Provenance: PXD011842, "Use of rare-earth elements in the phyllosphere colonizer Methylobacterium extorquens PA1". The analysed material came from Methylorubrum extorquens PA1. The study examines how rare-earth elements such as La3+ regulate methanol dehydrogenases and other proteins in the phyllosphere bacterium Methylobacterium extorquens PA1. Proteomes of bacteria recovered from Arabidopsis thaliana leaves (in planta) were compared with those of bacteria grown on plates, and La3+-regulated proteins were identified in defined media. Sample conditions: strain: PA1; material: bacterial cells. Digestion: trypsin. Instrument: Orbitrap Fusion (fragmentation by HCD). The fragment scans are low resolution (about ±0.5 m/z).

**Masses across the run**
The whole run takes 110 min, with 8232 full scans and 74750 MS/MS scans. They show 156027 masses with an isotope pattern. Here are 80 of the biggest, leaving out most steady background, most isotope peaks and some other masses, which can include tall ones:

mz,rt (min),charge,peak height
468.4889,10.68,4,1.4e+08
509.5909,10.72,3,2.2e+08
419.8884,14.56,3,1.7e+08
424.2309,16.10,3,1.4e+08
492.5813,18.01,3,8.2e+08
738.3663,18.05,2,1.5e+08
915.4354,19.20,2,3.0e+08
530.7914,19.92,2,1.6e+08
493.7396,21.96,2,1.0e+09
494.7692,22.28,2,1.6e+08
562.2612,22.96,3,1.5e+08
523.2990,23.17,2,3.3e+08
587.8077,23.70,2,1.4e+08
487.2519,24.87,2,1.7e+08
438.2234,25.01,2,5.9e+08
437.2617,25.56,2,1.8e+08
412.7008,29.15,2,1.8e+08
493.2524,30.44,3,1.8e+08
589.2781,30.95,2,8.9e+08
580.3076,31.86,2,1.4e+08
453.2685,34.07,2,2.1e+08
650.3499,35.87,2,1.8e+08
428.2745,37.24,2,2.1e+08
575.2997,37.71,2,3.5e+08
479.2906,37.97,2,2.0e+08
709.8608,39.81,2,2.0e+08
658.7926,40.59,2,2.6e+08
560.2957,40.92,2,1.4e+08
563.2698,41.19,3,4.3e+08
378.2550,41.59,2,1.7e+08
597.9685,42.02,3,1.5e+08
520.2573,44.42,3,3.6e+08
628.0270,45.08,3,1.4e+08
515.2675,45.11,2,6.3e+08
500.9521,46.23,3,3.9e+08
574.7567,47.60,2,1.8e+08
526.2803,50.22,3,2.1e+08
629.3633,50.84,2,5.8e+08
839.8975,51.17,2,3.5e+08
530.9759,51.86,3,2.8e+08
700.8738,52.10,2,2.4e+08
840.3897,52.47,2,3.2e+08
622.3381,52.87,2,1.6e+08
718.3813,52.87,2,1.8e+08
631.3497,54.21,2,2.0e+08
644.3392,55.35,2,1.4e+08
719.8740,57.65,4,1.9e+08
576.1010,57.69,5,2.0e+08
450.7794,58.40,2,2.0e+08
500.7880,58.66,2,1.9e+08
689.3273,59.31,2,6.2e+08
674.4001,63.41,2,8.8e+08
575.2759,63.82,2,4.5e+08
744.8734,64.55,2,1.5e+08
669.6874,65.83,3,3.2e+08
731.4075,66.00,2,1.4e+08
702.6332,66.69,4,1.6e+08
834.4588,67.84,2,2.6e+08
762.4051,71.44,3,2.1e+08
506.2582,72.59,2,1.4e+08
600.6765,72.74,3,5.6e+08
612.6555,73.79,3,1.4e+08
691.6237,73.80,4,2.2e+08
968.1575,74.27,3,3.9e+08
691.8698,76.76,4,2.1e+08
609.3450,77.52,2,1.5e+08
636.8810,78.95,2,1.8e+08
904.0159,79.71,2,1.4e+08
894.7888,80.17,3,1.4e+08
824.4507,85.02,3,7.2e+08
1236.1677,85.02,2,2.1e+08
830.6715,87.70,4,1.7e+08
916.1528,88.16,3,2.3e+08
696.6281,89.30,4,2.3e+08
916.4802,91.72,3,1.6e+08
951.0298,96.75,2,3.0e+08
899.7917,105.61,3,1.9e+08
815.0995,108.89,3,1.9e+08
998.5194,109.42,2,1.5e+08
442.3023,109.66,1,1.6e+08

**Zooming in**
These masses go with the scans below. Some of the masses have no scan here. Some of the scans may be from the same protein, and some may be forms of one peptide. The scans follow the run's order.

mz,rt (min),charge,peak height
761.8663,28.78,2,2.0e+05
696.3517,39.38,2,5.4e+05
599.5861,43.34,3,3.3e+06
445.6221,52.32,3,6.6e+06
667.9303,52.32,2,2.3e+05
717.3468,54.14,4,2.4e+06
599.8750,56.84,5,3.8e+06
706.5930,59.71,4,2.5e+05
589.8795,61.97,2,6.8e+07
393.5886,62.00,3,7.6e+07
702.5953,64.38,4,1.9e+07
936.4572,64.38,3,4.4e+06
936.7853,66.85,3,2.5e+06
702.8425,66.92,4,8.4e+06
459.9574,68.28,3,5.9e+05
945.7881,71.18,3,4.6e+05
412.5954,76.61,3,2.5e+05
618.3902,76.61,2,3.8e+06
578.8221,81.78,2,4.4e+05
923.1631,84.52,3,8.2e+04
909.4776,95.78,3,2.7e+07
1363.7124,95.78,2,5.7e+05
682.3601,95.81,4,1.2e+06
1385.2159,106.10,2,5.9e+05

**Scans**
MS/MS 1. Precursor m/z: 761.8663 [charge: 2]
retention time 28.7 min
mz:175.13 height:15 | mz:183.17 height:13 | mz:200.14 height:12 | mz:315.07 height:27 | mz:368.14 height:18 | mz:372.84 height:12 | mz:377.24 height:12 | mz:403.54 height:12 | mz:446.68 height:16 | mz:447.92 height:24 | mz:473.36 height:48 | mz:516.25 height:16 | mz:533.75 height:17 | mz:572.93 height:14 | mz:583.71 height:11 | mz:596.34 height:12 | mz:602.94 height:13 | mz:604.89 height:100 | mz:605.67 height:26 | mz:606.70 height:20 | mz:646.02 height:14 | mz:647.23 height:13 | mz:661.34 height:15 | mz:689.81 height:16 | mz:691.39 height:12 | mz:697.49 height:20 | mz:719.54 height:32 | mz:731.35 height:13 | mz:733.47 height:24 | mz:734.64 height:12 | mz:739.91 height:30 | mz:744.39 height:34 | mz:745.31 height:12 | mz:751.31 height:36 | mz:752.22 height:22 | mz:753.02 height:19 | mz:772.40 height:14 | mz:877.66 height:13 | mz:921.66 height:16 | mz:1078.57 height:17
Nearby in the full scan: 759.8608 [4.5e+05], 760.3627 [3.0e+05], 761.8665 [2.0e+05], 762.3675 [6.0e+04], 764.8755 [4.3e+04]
Assignments: {"y11^2": 604.89, "y4": 473.36, "y6": 751.31, "a8": 744.39, "b3": 315.07, "y6-H2O": 733.47, "y6 iso1": 752.22, "y10-NH3": 1078.57, "y1": 175.13, "b8": 772.40, "b2-NH3": 183.17, "b2": 200.14, "y6-H2O iso1": 734.64}
Peptide call: AQDLSAADYDAARR - very likely

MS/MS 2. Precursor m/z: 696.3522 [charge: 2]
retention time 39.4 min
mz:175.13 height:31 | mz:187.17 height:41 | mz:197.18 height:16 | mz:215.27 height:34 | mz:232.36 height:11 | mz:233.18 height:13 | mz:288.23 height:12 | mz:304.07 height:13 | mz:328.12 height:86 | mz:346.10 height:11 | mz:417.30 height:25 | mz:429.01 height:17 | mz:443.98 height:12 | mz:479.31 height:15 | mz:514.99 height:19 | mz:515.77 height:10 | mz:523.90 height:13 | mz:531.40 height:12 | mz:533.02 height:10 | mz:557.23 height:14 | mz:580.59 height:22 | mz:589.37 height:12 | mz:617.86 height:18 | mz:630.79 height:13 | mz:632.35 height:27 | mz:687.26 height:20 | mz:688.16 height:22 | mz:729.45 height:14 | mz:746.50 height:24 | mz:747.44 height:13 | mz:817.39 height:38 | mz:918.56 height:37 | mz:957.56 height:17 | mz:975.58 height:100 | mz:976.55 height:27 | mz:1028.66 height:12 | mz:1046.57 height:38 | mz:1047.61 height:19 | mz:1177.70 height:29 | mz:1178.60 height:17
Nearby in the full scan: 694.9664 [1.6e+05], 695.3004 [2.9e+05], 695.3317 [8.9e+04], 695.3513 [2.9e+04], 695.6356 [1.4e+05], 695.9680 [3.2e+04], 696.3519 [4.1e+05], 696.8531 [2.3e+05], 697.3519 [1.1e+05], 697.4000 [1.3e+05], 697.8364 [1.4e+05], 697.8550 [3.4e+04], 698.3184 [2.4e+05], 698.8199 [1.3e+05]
Assignments: {"y9": 975.58, "b3-H2O": 328.12, "a2": 187.17, "y10": 1046.57, "y7": 817.39, "y8": 918.56, "b2": 215.27, "y1": 175.13, "y11": 1177.70, "y5": 632.35, "b10": 976.55, "b4": 417.30, "y6": 746.50, "p-H2O^2": 687.26, "y10 iso1": 1047.61, "y10-H2O^2": 514.99, "y11 iso1": 1178.60, "y9-H2O": 957.56, "b2-H2O": 197.18, "y9-H2O^2": 479.31, "y6-NH3": 729.45, "y6 iso1": 747.44, "y10^2": 523.90, "y10-H2O": 1028.66, "y4": 531.40, "y11^2": 589.37, "y2": 288.23}
Peptide call: ITMAGTANTDQLR - near certain

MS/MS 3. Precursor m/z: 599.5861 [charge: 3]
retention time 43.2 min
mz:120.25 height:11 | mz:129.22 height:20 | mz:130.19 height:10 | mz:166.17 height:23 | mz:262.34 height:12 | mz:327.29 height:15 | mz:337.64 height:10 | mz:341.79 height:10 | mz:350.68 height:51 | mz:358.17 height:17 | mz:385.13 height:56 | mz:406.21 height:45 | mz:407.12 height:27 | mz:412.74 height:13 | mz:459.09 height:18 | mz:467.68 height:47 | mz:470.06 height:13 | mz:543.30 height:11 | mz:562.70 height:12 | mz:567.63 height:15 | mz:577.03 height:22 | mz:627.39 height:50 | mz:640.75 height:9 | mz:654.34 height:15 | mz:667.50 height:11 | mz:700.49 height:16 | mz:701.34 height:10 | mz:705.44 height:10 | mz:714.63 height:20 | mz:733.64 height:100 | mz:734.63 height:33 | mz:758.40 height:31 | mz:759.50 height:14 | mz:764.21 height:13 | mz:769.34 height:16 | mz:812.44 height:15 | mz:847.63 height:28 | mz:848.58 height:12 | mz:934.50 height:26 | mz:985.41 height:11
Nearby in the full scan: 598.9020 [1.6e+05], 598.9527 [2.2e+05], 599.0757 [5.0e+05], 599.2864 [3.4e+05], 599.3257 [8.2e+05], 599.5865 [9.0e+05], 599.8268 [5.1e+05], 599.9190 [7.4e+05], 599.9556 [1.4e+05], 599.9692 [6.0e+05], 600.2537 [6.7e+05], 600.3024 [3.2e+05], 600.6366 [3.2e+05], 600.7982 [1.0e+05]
Assignments: none
Peptide call: not identified

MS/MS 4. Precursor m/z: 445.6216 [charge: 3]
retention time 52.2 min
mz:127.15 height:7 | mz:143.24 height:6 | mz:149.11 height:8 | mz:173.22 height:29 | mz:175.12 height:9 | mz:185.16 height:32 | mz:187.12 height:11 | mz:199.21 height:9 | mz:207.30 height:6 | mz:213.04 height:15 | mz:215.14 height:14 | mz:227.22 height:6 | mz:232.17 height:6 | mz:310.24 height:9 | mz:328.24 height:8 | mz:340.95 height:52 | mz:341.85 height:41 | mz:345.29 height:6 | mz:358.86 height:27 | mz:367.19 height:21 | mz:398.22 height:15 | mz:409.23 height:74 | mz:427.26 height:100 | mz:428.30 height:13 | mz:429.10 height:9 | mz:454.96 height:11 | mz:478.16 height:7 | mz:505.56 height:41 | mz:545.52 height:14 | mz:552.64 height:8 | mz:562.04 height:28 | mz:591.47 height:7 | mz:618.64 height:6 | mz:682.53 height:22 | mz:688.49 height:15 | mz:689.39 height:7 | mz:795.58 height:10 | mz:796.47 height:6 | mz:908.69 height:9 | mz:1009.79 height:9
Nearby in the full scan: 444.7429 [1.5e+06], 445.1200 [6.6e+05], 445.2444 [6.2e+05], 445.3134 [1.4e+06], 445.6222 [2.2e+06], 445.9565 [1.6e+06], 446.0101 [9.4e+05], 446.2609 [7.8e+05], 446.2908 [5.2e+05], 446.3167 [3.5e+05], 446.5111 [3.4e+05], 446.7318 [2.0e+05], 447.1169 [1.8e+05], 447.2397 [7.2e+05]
Assignments: {"b4": 427.26, "b4-H2O": 409.23, "y8^2": 505.56, "a2": 185.16, "y9^2": 562.04, "y5": 682.53, "b2": 213.04, "y6^2 or y3-H2O": 398.22, "y4": 545.52, "b4 iso1": 428.30, "y7^2": 454.96, "y6": 795.58, "y7": 908.69, "y8": 1009.79, "y1": 175.12, "y6 iso1": 796.47, "y10^2": 618.64}
Peptide call: VLITLLHELKR - near certain

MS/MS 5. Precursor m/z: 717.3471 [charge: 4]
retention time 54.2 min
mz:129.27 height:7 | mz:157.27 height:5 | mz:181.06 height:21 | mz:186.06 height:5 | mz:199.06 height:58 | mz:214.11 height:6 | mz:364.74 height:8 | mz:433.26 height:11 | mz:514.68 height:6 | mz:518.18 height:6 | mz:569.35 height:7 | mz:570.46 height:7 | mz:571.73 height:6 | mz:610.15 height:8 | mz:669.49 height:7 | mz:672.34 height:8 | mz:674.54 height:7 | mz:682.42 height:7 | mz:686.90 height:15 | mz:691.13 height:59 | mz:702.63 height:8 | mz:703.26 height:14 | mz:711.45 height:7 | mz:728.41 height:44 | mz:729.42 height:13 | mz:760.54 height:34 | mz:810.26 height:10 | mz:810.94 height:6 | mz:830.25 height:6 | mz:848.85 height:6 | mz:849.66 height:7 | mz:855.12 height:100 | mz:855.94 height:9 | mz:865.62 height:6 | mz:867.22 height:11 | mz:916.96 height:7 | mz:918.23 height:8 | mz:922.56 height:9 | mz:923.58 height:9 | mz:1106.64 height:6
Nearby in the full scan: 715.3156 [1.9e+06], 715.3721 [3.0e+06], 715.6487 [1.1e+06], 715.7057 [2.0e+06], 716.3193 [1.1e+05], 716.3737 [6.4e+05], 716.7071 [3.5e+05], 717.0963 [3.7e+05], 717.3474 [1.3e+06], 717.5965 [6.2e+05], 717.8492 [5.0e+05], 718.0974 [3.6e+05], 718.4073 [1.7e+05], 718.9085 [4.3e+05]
Assignments: {"y8": 728.41, "y16^2": 703.26, "y8 iso1": 729.42, "y9^2": 433.26, "y10": 922.56, "y13^2": 610.15, "y8^2": 364.74, "y8-NH3": 711.45, "y15^2": 674.54, "y12": 1106.64, "y6": 518.18, "y9": 865.62}
Peptide call: (+43.01)-DM(+15.99)GWDDEKVNVNGGAIAIGHPIGASGAR - likely; or DM(+15.99)GWDDEK(+43.01)VNVNGGAIAIGHPIGASGAR - long shot
Too few site-determining ions to place the modification firmly.

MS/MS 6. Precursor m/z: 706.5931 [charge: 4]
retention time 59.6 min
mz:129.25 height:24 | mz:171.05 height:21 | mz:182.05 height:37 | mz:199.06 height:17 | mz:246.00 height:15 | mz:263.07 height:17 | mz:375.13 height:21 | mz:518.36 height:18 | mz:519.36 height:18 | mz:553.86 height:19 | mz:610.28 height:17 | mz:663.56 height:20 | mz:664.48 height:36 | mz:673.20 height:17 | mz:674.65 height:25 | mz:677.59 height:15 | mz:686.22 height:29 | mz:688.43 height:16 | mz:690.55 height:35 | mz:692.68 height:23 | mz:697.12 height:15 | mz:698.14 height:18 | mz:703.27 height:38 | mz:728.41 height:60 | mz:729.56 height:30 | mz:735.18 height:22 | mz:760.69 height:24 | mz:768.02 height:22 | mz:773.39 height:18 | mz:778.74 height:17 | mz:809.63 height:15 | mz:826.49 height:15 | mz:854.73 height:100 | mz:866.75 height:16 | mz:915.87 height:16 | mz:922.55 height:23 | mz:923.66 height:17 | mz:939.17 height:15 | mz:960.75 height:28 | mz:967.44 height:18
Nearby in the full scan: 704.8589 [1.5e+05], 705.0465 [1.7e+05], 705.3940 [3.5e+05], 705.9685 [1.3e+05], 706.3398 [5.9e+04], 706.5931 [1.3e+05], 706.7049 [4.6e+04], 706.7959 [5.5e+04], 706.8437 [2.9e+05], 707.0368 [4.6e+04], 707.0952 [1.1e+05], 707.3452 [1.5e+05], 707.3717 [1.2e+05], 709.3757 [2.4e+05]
Assignments: {"y26^3": 854.73, "y8": 728.41, "y16^2": 703.27, "y8 iso1": 729.56, "y15^2": 674.65, "y10": 922.55, "y23^3": 735.18, "y12^2": 553.86, "y6": 518.36, "b2": 263.07, "y10 iso1": 923.66, "y19^2": 866.75, "y20^2": 915.87, "y2 or b2-NH3": 246.00, "y22^3": 697.12, "y18^2": 809.63}
Peptide call: DM(+15.99)GWDDEKVNVNGGAIAIGHPIGASGAR - near certain

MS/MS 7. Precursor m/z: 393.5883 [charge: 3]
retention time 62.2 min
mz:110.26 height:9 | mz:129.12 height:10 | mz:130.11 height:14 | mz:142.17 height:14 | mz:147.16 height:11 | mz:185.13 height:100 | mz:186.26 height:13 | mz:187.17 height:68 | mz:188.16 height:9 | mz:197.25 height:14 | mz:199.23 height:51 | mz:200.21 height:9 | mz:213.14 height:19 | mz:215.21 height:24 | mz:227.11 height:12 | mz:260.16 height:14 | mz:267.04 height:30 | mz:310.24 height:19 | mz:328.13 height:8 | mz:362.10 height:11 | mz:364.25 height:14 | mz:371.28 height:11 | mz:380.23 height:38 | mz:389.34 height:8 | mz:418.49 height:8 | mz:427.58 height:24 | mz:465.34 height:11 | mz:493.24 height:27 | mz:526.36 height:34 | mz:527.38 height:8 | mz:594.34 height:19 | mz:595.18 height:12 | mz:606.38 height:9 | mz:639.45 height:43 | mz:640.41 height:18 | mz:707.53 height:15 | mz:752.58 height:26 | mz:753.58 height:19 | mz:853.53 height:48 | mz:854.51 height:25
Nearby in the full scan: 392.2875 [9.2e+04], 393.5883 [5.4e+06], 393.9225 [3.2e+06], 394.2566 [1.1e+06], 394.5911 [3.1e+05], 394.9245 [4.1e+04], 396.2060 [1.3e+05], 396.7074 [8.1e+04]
Relative to scan 4, the neutral mass is about 156.10 Da lighter. Shared peaks include that scan's b2. Shifted by that mass: that scan's y4 to 389.34 (y3 here), y5 to 526.36 (y4 here), y6 to 639.45 (y5 here), y7 to 752.58 (y6 here), y8 to 853.53 (y7 here).
Assignments: {"a2": 185.13, "y7": 853.53, "y5": 639.45, "y4": 526.36, "y6": 752.58, "y7 iso1": 854.51, "y7^2 or b4": 427.58, "b2": 213.14, "y5 iso1": 640.41, "y2": 260.16, "y1-NH3": 130.11, "y1": 147.16, "y3-H2O": 371.28, "y1-H2O": 129.12, "imm(H)": 110.26, "y4 iso1": 527.38, "y7-H2O^2": 418.49, "y3": 389.34}
Peptide call: VLITLLHELK - near certain

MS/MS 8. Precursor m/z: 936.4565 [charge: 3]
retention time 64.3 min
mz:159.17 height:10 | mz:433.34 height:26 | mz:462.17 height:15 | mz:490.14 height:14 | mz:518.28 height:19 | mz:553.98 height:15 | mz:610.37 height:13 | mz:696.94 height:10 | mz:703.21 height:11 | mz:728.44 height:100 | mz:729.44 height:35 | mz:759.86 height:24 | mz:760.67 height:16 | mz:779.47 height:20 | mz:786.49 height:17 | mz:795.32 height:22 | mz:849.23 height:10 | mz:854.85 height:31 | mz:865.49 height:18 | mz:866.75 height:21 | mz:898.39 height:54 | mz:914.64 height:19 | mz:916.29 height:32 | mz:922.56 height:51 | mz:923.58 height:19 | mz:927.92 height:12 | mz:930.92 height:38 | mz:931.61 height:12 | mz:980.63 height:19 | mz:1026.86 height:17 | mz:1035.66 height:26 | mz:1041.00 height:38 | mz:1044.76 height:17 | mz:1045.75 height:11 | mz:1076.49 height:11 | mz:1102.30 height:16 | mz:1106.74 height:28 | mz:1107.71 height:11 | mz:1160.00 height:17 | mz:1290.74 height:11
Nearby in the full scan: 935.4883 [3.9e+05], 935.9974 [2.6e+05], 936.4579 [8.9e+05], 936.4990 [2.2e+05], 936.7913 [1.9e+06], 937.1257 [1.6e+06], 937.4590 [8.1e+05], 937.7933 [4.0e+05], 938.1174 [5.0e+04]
Relative to scan 6, this peptide measures about 16.00 Da lighter. Recurring here: scan 6's y6, y8, y10, y12^2, y19^2, y20^2 and y22^3.
Assignments: {"y8": 728.44, "y27^3": 898.39, "y10": 922.56, "y8 iso1": 729.44, "y20^2": 916.29, "b26^3 or y26^3": 854.85, "y12": 1106.74, "y11": 1035.66, "y9^2": 433.34, "b15^2": 795.32, "y19^2": 866.75, "y10 iso1": 923.58, "y6": 518.28, "y9": 865.49, "y24^2": 1160.00, "y22^2": 1044.76, "y23^2": 1102.30, "y12^2": 553.98, "a4 or y10^2": 462.17, "b4": 490.14, "y13^2": 610.37, "y16^2 or b6-NH3": 703.21, "b9": 1076.49, "y12 iso1": 1107.71, "y14": 1290.74, "b7": 849.23, "y22^3": 696.94, "imm(W)": 159.17}
Peptide call: DMGWDDEKVNVNGGAIAIGHPIGASGAR - near certain

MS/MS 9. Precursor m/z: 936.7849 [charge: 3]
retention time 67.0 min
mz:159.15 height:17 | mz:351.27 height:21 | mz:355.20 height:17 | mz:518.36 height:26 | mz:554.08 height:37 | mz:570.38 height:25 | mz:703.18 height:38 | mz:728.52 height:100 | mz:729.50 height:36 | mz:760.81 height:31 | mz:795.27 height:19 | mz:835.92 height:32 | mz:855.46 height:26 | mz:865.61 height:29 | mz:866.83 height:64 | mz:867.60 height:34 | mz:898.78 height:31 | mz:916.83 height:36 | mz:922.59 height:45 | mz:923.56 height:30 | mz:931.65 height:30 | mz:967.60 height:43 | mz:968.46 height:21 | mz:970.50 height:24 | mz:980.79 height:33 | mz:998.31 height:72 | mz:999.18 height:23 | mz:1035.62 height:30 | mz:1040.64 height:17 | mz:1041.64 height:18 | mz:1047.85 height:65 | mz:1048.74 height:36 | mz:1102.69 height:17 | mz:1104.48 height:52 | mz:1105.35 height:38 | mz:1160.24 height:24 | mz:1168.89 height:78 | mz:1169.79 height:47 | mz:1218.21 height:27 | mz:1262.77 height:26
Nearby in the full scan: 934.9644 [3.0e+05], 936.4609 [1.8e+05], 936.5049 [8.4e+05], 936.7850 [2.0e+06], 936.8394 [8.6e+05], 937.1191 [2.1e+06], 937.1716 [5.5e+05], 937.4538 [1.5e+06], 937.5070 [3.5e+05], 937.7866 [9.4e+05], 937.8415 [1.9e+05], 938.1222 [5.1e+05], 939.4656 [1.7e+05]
Relative to scan 8, the neutral mass is about 0.99 Da heavier. Recurring here: that scan's y9, y10, y11, y12^2, y19^2, y23^2, y24^2 and y27^3.
Assignments: {"y8": 728.52, "y19^2": 866.83, "y10": 922.59, "y16^2": 703.18, "y12^2": 554.08, "y8 iso1": 729.50, "y20^2": 916.83, "y21^2": 980.79, "y25^3": 835.92, "y27^3": 898.78, "y17^2": 760.81, "y11": 1035.62, "y10 iso1": 923.56, "y9": 865.61, "b26^3": 855.46, "y6": 518.36, "y24^2": 1160.24, "b15^2": 795.27, "imm(W)": 159.15, "y23^2": 1102.69}
Peptide call: DMGWDDEKVNVN(+0.98)GGAIAIGHPIGASGAR - very likely

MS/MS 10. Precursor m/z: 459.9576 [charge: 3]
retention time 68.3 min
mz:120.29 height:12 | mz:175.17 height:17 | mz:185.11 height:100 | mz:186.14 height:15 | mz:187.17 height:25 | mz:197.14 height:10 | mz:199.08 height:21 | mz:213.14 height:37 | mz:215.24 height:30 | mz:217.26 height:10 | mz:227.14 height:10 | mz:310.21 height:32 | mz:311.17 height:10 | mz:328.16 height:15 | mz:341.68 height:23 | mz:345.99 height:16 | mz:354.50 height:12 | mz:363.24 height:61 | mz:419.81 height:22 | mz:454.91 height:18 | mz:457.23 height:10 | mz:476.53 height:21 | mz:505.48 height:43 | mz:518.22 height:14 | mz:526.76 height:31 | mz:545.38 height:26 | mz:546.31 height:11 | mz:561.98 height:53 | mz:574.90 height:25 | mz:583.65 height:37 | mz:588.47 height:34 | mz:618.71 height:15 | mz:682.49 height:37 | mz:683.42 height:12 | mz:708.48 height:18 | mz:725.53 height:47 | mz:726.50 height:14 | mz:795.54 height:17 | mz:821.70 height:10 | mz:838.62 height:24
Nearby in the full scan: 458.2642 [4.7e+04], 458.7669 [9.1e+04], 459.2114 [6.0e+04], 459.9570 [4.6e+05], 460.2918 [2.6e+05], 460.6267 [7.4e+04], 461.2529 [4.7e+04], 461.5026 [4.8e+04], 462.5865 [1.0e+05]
Relative to scan 4, the neutral mass is about 43.01 Da heavier. Recurring here: scan 4's b2 and y1. Shifted by that mass, divided by the ion's charge: that scan's y4 to 588.47, y5 to 725.53, y6 to 838.62, y7^2 to 476.53, y8^2 to 526.76.
Assignments: {"a2": 185.11, "y5^2": 363.24, "y5": 725.53, "y9^2": 583.65, "b2": 213.14, "y4": 588.47, "y8^2": 526.76, "y6": 838.62, "y6^2": 419.81, "y7^2": 476.53, "y5-NH3": 708.48, "y1": 175.17, "y5 iso1": 726.50, "y5-H2O^2": 354.50}
Peptide call: VLITLLHELK(+43.01)R - very likely

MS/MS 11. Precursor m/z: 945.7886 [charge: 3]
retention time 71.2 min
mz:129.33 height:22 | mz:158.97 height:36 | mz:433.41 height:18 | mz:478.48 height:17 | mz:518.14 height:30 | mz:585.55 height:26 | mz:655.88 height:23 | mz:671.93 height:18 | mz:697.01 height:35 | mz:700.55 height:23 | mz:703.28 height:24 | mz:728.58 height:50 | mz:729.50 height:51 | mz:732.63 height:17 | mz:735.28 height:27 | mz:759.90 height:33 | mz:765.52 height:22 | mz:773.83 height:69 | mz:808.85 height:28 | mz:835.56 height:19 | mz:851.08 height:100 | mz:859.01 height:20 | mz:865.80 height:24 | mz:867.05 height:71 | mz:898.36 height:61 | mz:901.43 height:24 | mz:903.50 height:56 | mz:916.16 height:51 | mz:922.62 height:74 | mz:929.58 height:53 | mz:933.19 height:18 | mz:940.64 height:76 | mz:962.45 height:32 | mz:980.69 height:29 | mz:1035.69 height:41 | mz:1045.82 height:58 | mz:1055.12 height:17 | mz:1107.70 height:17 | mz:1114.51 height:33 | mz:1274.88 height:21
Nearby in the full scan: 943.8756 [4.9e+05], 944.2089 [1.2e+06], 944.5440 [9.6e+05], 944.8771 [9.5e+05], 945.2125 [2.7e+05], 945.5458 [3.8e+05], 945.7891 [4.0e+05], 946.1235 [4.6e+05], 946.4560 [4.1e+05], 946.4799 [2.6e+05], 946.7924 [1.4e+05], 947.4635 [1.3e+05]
Assignments: none
Peptide call: no peptide assigned

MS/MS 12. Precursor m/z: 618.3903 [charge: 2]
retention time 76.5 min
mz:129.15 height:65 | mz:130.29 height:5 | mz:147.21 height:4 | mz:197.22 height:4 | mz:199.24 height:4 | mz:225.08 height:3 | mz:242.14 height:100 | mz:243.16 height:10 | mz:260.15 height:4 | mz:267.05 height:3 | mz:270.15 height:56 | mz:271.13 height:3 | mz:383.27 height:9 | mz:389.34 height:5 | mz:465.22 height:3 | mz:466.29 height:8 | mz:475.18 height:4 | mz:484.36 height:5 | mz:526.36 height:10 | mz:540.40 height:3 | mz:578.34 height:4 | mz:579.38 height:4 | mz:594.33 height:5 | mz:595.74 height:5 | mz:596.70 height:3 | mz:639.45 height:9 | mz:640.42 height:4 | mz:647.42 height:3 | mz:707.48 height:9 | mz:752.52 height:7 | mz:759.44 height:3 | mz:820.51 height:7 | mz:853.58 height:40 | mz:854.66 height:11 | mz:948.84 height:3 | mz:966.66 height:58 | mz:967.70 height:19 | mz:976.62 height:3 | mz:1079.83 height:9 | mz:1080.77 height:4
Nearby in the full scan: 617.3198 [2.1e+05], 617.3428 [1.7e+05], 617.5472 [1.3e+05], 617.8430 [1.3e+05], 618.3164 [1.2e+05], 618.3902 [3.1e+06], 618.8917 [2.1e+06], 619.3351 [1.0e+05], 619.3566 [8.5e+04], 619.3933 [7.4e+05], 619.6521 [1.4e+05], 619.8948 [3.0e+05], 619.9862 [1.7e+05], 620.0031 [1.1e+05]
Compared with scan 7, this peptide measures about 57.02 Da heavier. The peaks in common include that scan's y1, y2, y3, y4, y5, y6 and y7. Moved by the same mass: that scan's b2 to 270.15.
Assignments: {"a2": 242.14, "a1": 129.15, "y8": 966.66, "b2": 270.15, "y7": 853.58, "y8 iso1": 967.70, "y7 iso1": 854.66, "y4": 526.36, "y5": 639.45, "y9": 1079.83, "b3": 383.27, "b4-H2O": 466.29, "y6": 752.52, "b4": 484.36, "y3": 389.34, "y2": 260.15, "y1": 147.21, "y9 iso1": 1080.77, "y5 iso1": 640.42, "b8": 976.62, "y9^2": 540.40}
Peptide call: (+57.02)-VLITLLHELK - very likely

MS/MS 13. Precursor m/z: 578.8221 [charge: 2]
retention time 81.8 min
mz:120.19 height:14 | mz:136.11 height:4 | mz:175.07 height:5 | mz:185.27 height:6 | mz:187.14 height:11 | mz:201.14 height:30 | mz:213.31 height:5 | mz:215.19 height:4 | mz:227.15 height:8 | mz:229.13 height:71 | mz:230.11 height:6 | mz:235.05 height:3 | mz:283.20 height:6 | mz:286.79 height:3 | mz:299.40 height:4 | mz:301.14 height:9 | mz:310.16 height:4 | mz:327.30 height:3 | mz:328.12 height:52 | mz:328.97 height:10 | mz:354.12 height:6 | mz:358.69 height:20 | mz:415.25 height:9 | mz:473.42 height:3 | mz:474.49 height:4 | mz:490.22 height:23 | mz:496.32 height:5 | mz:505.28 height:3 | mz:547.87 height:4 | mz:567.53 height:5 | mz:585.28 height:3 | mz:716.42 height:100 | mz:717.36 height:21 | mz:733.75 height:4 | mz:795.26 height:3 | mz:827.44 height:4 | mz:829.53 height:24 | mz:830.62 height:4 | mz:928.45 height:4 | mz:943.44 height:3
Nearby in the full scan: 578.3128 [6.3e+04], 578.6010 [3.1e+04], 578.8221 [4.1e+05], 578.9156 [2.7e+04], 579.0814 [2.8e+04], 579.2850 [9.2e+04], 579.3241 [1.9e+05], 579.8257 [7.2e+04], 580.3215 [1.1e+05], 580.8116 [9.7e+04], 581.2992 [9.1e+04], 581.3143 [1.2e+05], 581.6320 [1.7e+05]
Assignments: {"y6": 716.42, "b2": 229.13, "b3": 328.12, "a2": 201.14, "y7": 829.53, "y4": 490.22, "y6 iso1": 717.36, "y6^2": 358.69, "imm(F)": 120.19, "y7^2": 415.25, "y5-H2O^2": 301.14, "y1": 175.07, "y7 iso1": 830.62, "y8": 928.45}
Peptide call: DLVLPEPFAR - near certain

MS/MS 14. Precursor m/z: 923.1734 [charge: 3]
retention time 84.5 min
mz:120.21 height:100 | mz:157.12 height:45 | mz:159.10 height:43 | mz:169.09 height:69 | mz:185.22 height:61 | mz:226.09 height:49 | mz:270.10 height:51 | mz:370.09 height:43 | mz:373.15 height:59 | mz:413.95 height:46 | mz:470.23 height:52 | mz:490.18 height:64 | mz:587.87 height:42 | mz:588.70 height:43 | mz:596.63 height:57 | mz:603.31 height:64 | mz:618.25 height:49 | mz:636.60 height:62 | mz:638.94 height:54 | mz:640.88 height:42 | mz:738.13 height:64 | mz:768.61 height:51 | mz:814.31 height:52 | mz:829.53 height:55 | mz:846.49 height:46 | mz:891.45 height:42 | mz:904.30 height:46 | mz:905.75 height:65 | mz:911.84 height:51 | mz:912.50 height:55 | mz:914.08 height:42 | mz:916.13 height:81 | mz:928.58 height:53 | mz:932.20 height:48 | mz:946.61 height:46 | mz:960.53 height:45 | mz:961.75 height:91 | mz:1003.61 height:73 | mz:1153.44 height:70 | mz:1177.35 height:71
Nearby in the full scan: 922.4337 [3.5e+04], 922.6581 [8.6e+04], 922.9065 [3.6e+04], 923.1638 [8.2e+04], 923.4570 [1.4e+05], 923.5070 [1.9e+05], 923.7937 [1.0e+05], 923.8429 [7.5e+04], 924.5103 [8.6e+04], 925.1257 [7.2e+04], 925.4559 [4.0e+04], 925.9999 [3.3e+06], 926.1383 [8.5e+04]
Assignments: none
Peptide call: none found

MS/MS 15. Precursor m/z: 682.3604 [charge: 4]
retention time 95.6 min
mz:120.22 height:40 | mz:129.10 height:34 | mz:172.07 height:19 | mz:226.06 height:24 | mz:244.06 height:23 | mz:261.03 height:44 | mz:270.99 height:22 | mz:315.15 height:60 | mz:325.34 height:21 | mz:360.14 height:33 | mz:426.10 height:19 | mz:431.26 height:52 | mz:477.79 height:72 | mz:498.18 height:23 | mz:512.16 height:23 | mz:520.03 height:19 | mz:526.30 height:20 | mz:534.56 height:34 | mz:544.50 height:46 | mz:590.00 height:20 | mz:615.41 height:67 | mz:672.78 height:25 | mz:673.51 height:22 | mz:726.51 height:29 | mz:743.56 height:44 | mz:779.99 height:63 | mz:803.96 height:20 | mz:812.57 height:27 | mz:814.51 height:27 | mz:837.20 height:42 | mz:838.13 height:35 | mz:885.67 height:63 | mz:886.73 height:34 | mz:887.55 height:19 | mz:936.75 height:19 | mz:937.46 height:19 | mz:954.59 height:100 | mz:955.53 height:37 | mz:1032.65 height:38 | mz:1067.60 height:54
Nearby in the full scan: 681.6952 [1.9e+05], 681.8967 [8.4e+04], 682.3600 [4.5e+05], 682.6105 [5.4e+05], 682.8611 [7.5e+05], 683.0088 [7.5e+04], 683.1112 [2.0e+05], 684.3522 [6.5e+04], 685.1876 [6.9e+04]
Assignments: {"b9": 954.59, "b9^2": 477.79, "y6": 615.41, "y9": 885.67, "b3": 315.15, "b10": 1067.60, "y4": 431.26, "y5": 544.50, "y2": 261.03, "y7": 743.56, "imm(F)": 120.22, "y10": 1032.65, "b9 iso1": 955.53, "y9 iso1": 886.73, "b2": 129.10, "b10^2": 534.56, "y3": 360.14, "b7 or y7-NH3": 726.51, "y8": 814.51, "b15^2": 812.57, "y2-NH3": 244.06, "b5^2": 270.99, "y5-H2O": 526.30, "b9-NH3": 937.46}
Peptide call: AGWKPADLDLIEANEAFAAQALAVNK - near certain

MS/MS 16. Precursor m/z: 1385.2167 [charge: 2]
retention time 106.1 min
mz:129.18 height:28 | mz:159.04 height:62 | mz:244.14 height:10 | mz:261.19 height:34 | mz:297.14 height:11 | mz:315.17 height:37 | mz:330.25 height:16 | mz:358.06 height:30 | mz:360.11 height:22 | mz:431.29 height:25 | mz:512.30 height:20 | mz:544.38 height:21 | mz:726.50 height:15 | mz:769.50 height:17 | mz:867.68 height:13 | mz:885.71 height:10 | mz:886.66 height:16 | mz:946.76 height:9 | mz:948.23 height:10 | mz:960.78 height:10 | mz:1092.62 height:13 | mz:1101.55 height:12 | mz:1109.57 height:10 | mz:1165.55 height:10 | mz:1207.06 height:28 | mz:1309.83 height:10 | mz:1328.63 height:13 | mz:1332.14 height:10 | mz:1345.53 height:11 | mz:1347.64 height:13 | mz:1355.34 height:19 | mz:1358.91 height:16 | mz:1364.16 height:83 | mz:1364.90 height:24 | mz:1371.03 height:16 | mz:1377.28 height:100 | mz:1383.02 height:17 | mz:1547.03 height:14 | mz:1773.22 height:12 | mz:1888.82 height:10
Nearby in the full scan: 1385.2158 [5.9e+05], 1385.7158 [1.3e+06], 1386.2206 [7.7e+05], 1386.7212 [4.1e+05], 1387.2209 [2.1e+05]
Assignments: {"imm(W)": 159.04, "b3": 315.17, "y2": 261.19, "b2": 129.18, "y4": 431.29, "y3": 360.11, "y5": 544.38, "b7 or b14^2": 769.50, "y7-NH3": 726.50, "b10-H2O": 1092.62, "b3-H2O": 297.14, "y9": 885.71, "y2-NH3": 244.14}
Peptide call: AGWK(+43.01)PADLDLIEANEAFAAQALAVNK - long shot; or (+43.01)-AGWKPADLDLIEANEAFAAQALAVNK - long shot
Too few site-determining ions to place the modification firmly.

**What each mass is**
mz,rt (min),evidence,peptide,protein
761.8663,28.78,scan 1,AQDLSAADYDAARR,Amidase (A0A2N9AX08)
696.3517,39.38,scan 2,ITMAGTANTDQLR,Uncharacterized protein (A0A2N9AS08)
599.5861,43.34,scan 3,unknown,-
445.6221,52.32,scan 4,VLITLLHELKR,Beta-ketothiolase (A0AAX3WAP5)
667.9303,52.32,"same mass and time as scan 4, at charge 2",VLITLLHELKR,Beta-ketothiolase (A0AAX3WAP5)
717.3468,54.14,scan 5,(+43.01)-DM(+15.99)GWDDEKVNVNGGAIAIGHPIGASGAR (site uncertain),Beta-ketothiolase (A0AAX3WAP5)
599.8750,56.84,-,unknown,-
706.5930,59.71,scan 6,DM(+15.99)GWDDEKVNVNGGAIAIGHPIGASGAR,Beta-ketothiolase (A0AAX3WAP5)
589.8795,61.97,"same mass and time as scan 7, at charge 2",VLITLLHELK,Beta-ketothiolase (A0AAX3WAP5)
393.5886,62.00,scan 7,VLITLLHELK,Beta-ketothiolase (A0AAX3WAP5)
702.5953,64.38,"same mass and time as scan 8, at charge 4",DMGWDDEKVNVNGGAIAIGHPIGASGAR,Beta-ketothiolase (A0AAX3WAP5)
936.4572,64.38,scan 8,DMGWDDEKVNVNGGAIAIGHPIGASGAR,Beta-ketothiolase (A0AAX3WAP5)
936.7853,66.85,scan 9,DMGWDDEKVNVN(+0.98)GGAIAIGHPIGASGAR,Beta-ketothiolase (A0AAX3WAP5)
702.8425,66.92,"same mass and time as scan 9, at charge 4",DMGWDDEKVNVN(+0.98)GGAIAIGHPIGASGAR,Beta-ketothiolase (A0AAX3WAP5)
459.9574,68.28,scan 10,VLITLLHELK(+43.01)R,Beta-ketothiolase (A0AAX3WAP5)
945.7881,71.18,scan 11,unknown,-
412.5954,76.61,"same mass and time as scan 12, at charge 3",(+57.02)-VLITLLHELK,Beta-ketothiolase (A0AAX3WAP5)
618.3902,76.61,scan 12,(+57.02)-VLITLLHELK,Beta-ketothiolase (A0AAX3WAP5)
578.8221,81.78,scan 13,DLVLPEPFAR,Amidase (A0A2N9AX08)
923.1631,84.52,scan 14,unknown,-
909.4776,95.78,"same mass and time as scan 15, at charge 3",AGWKPADLDLIEANEAFAAQALAVNK,Beta-ketothiolase (A0AAX3WAP5)
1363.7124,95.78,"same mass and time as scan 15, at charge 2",AGWKPADLDLIEANEAFAAQALAVNK,Beta-ketothiolase (A0AAX3WAP5)
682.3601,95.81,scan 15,AGWKPADLDLIEANEAFAAQALAVNK,Beta-ketothiolase (A0AAX3WAP5)
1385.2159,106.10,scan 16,AGWK(+43.01)PADLDLIEANEAFAAQALAVNK (only a guess),"Beta-ketothiolase (A0AAX3WAP5), if the peptide is right"

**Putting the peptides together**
- Scans 1 and 13: 2 peptides of Amidase (TK0001_5289, A0A2N9AX08, Methylorubrum extorquens). These scans cover residues 261-270 and 309-322 of its 413 residues.
- Scans 4, 5, 6, 7, 8, 9, 10, 12 and 15: 4 peptides of Beta-ketothiolase (KEC54_19050, A0AAX3WAP5, Methylorubrum extorquens). These scans cover residues 305-369 of its 394 residues. Scan 16 may belong here too.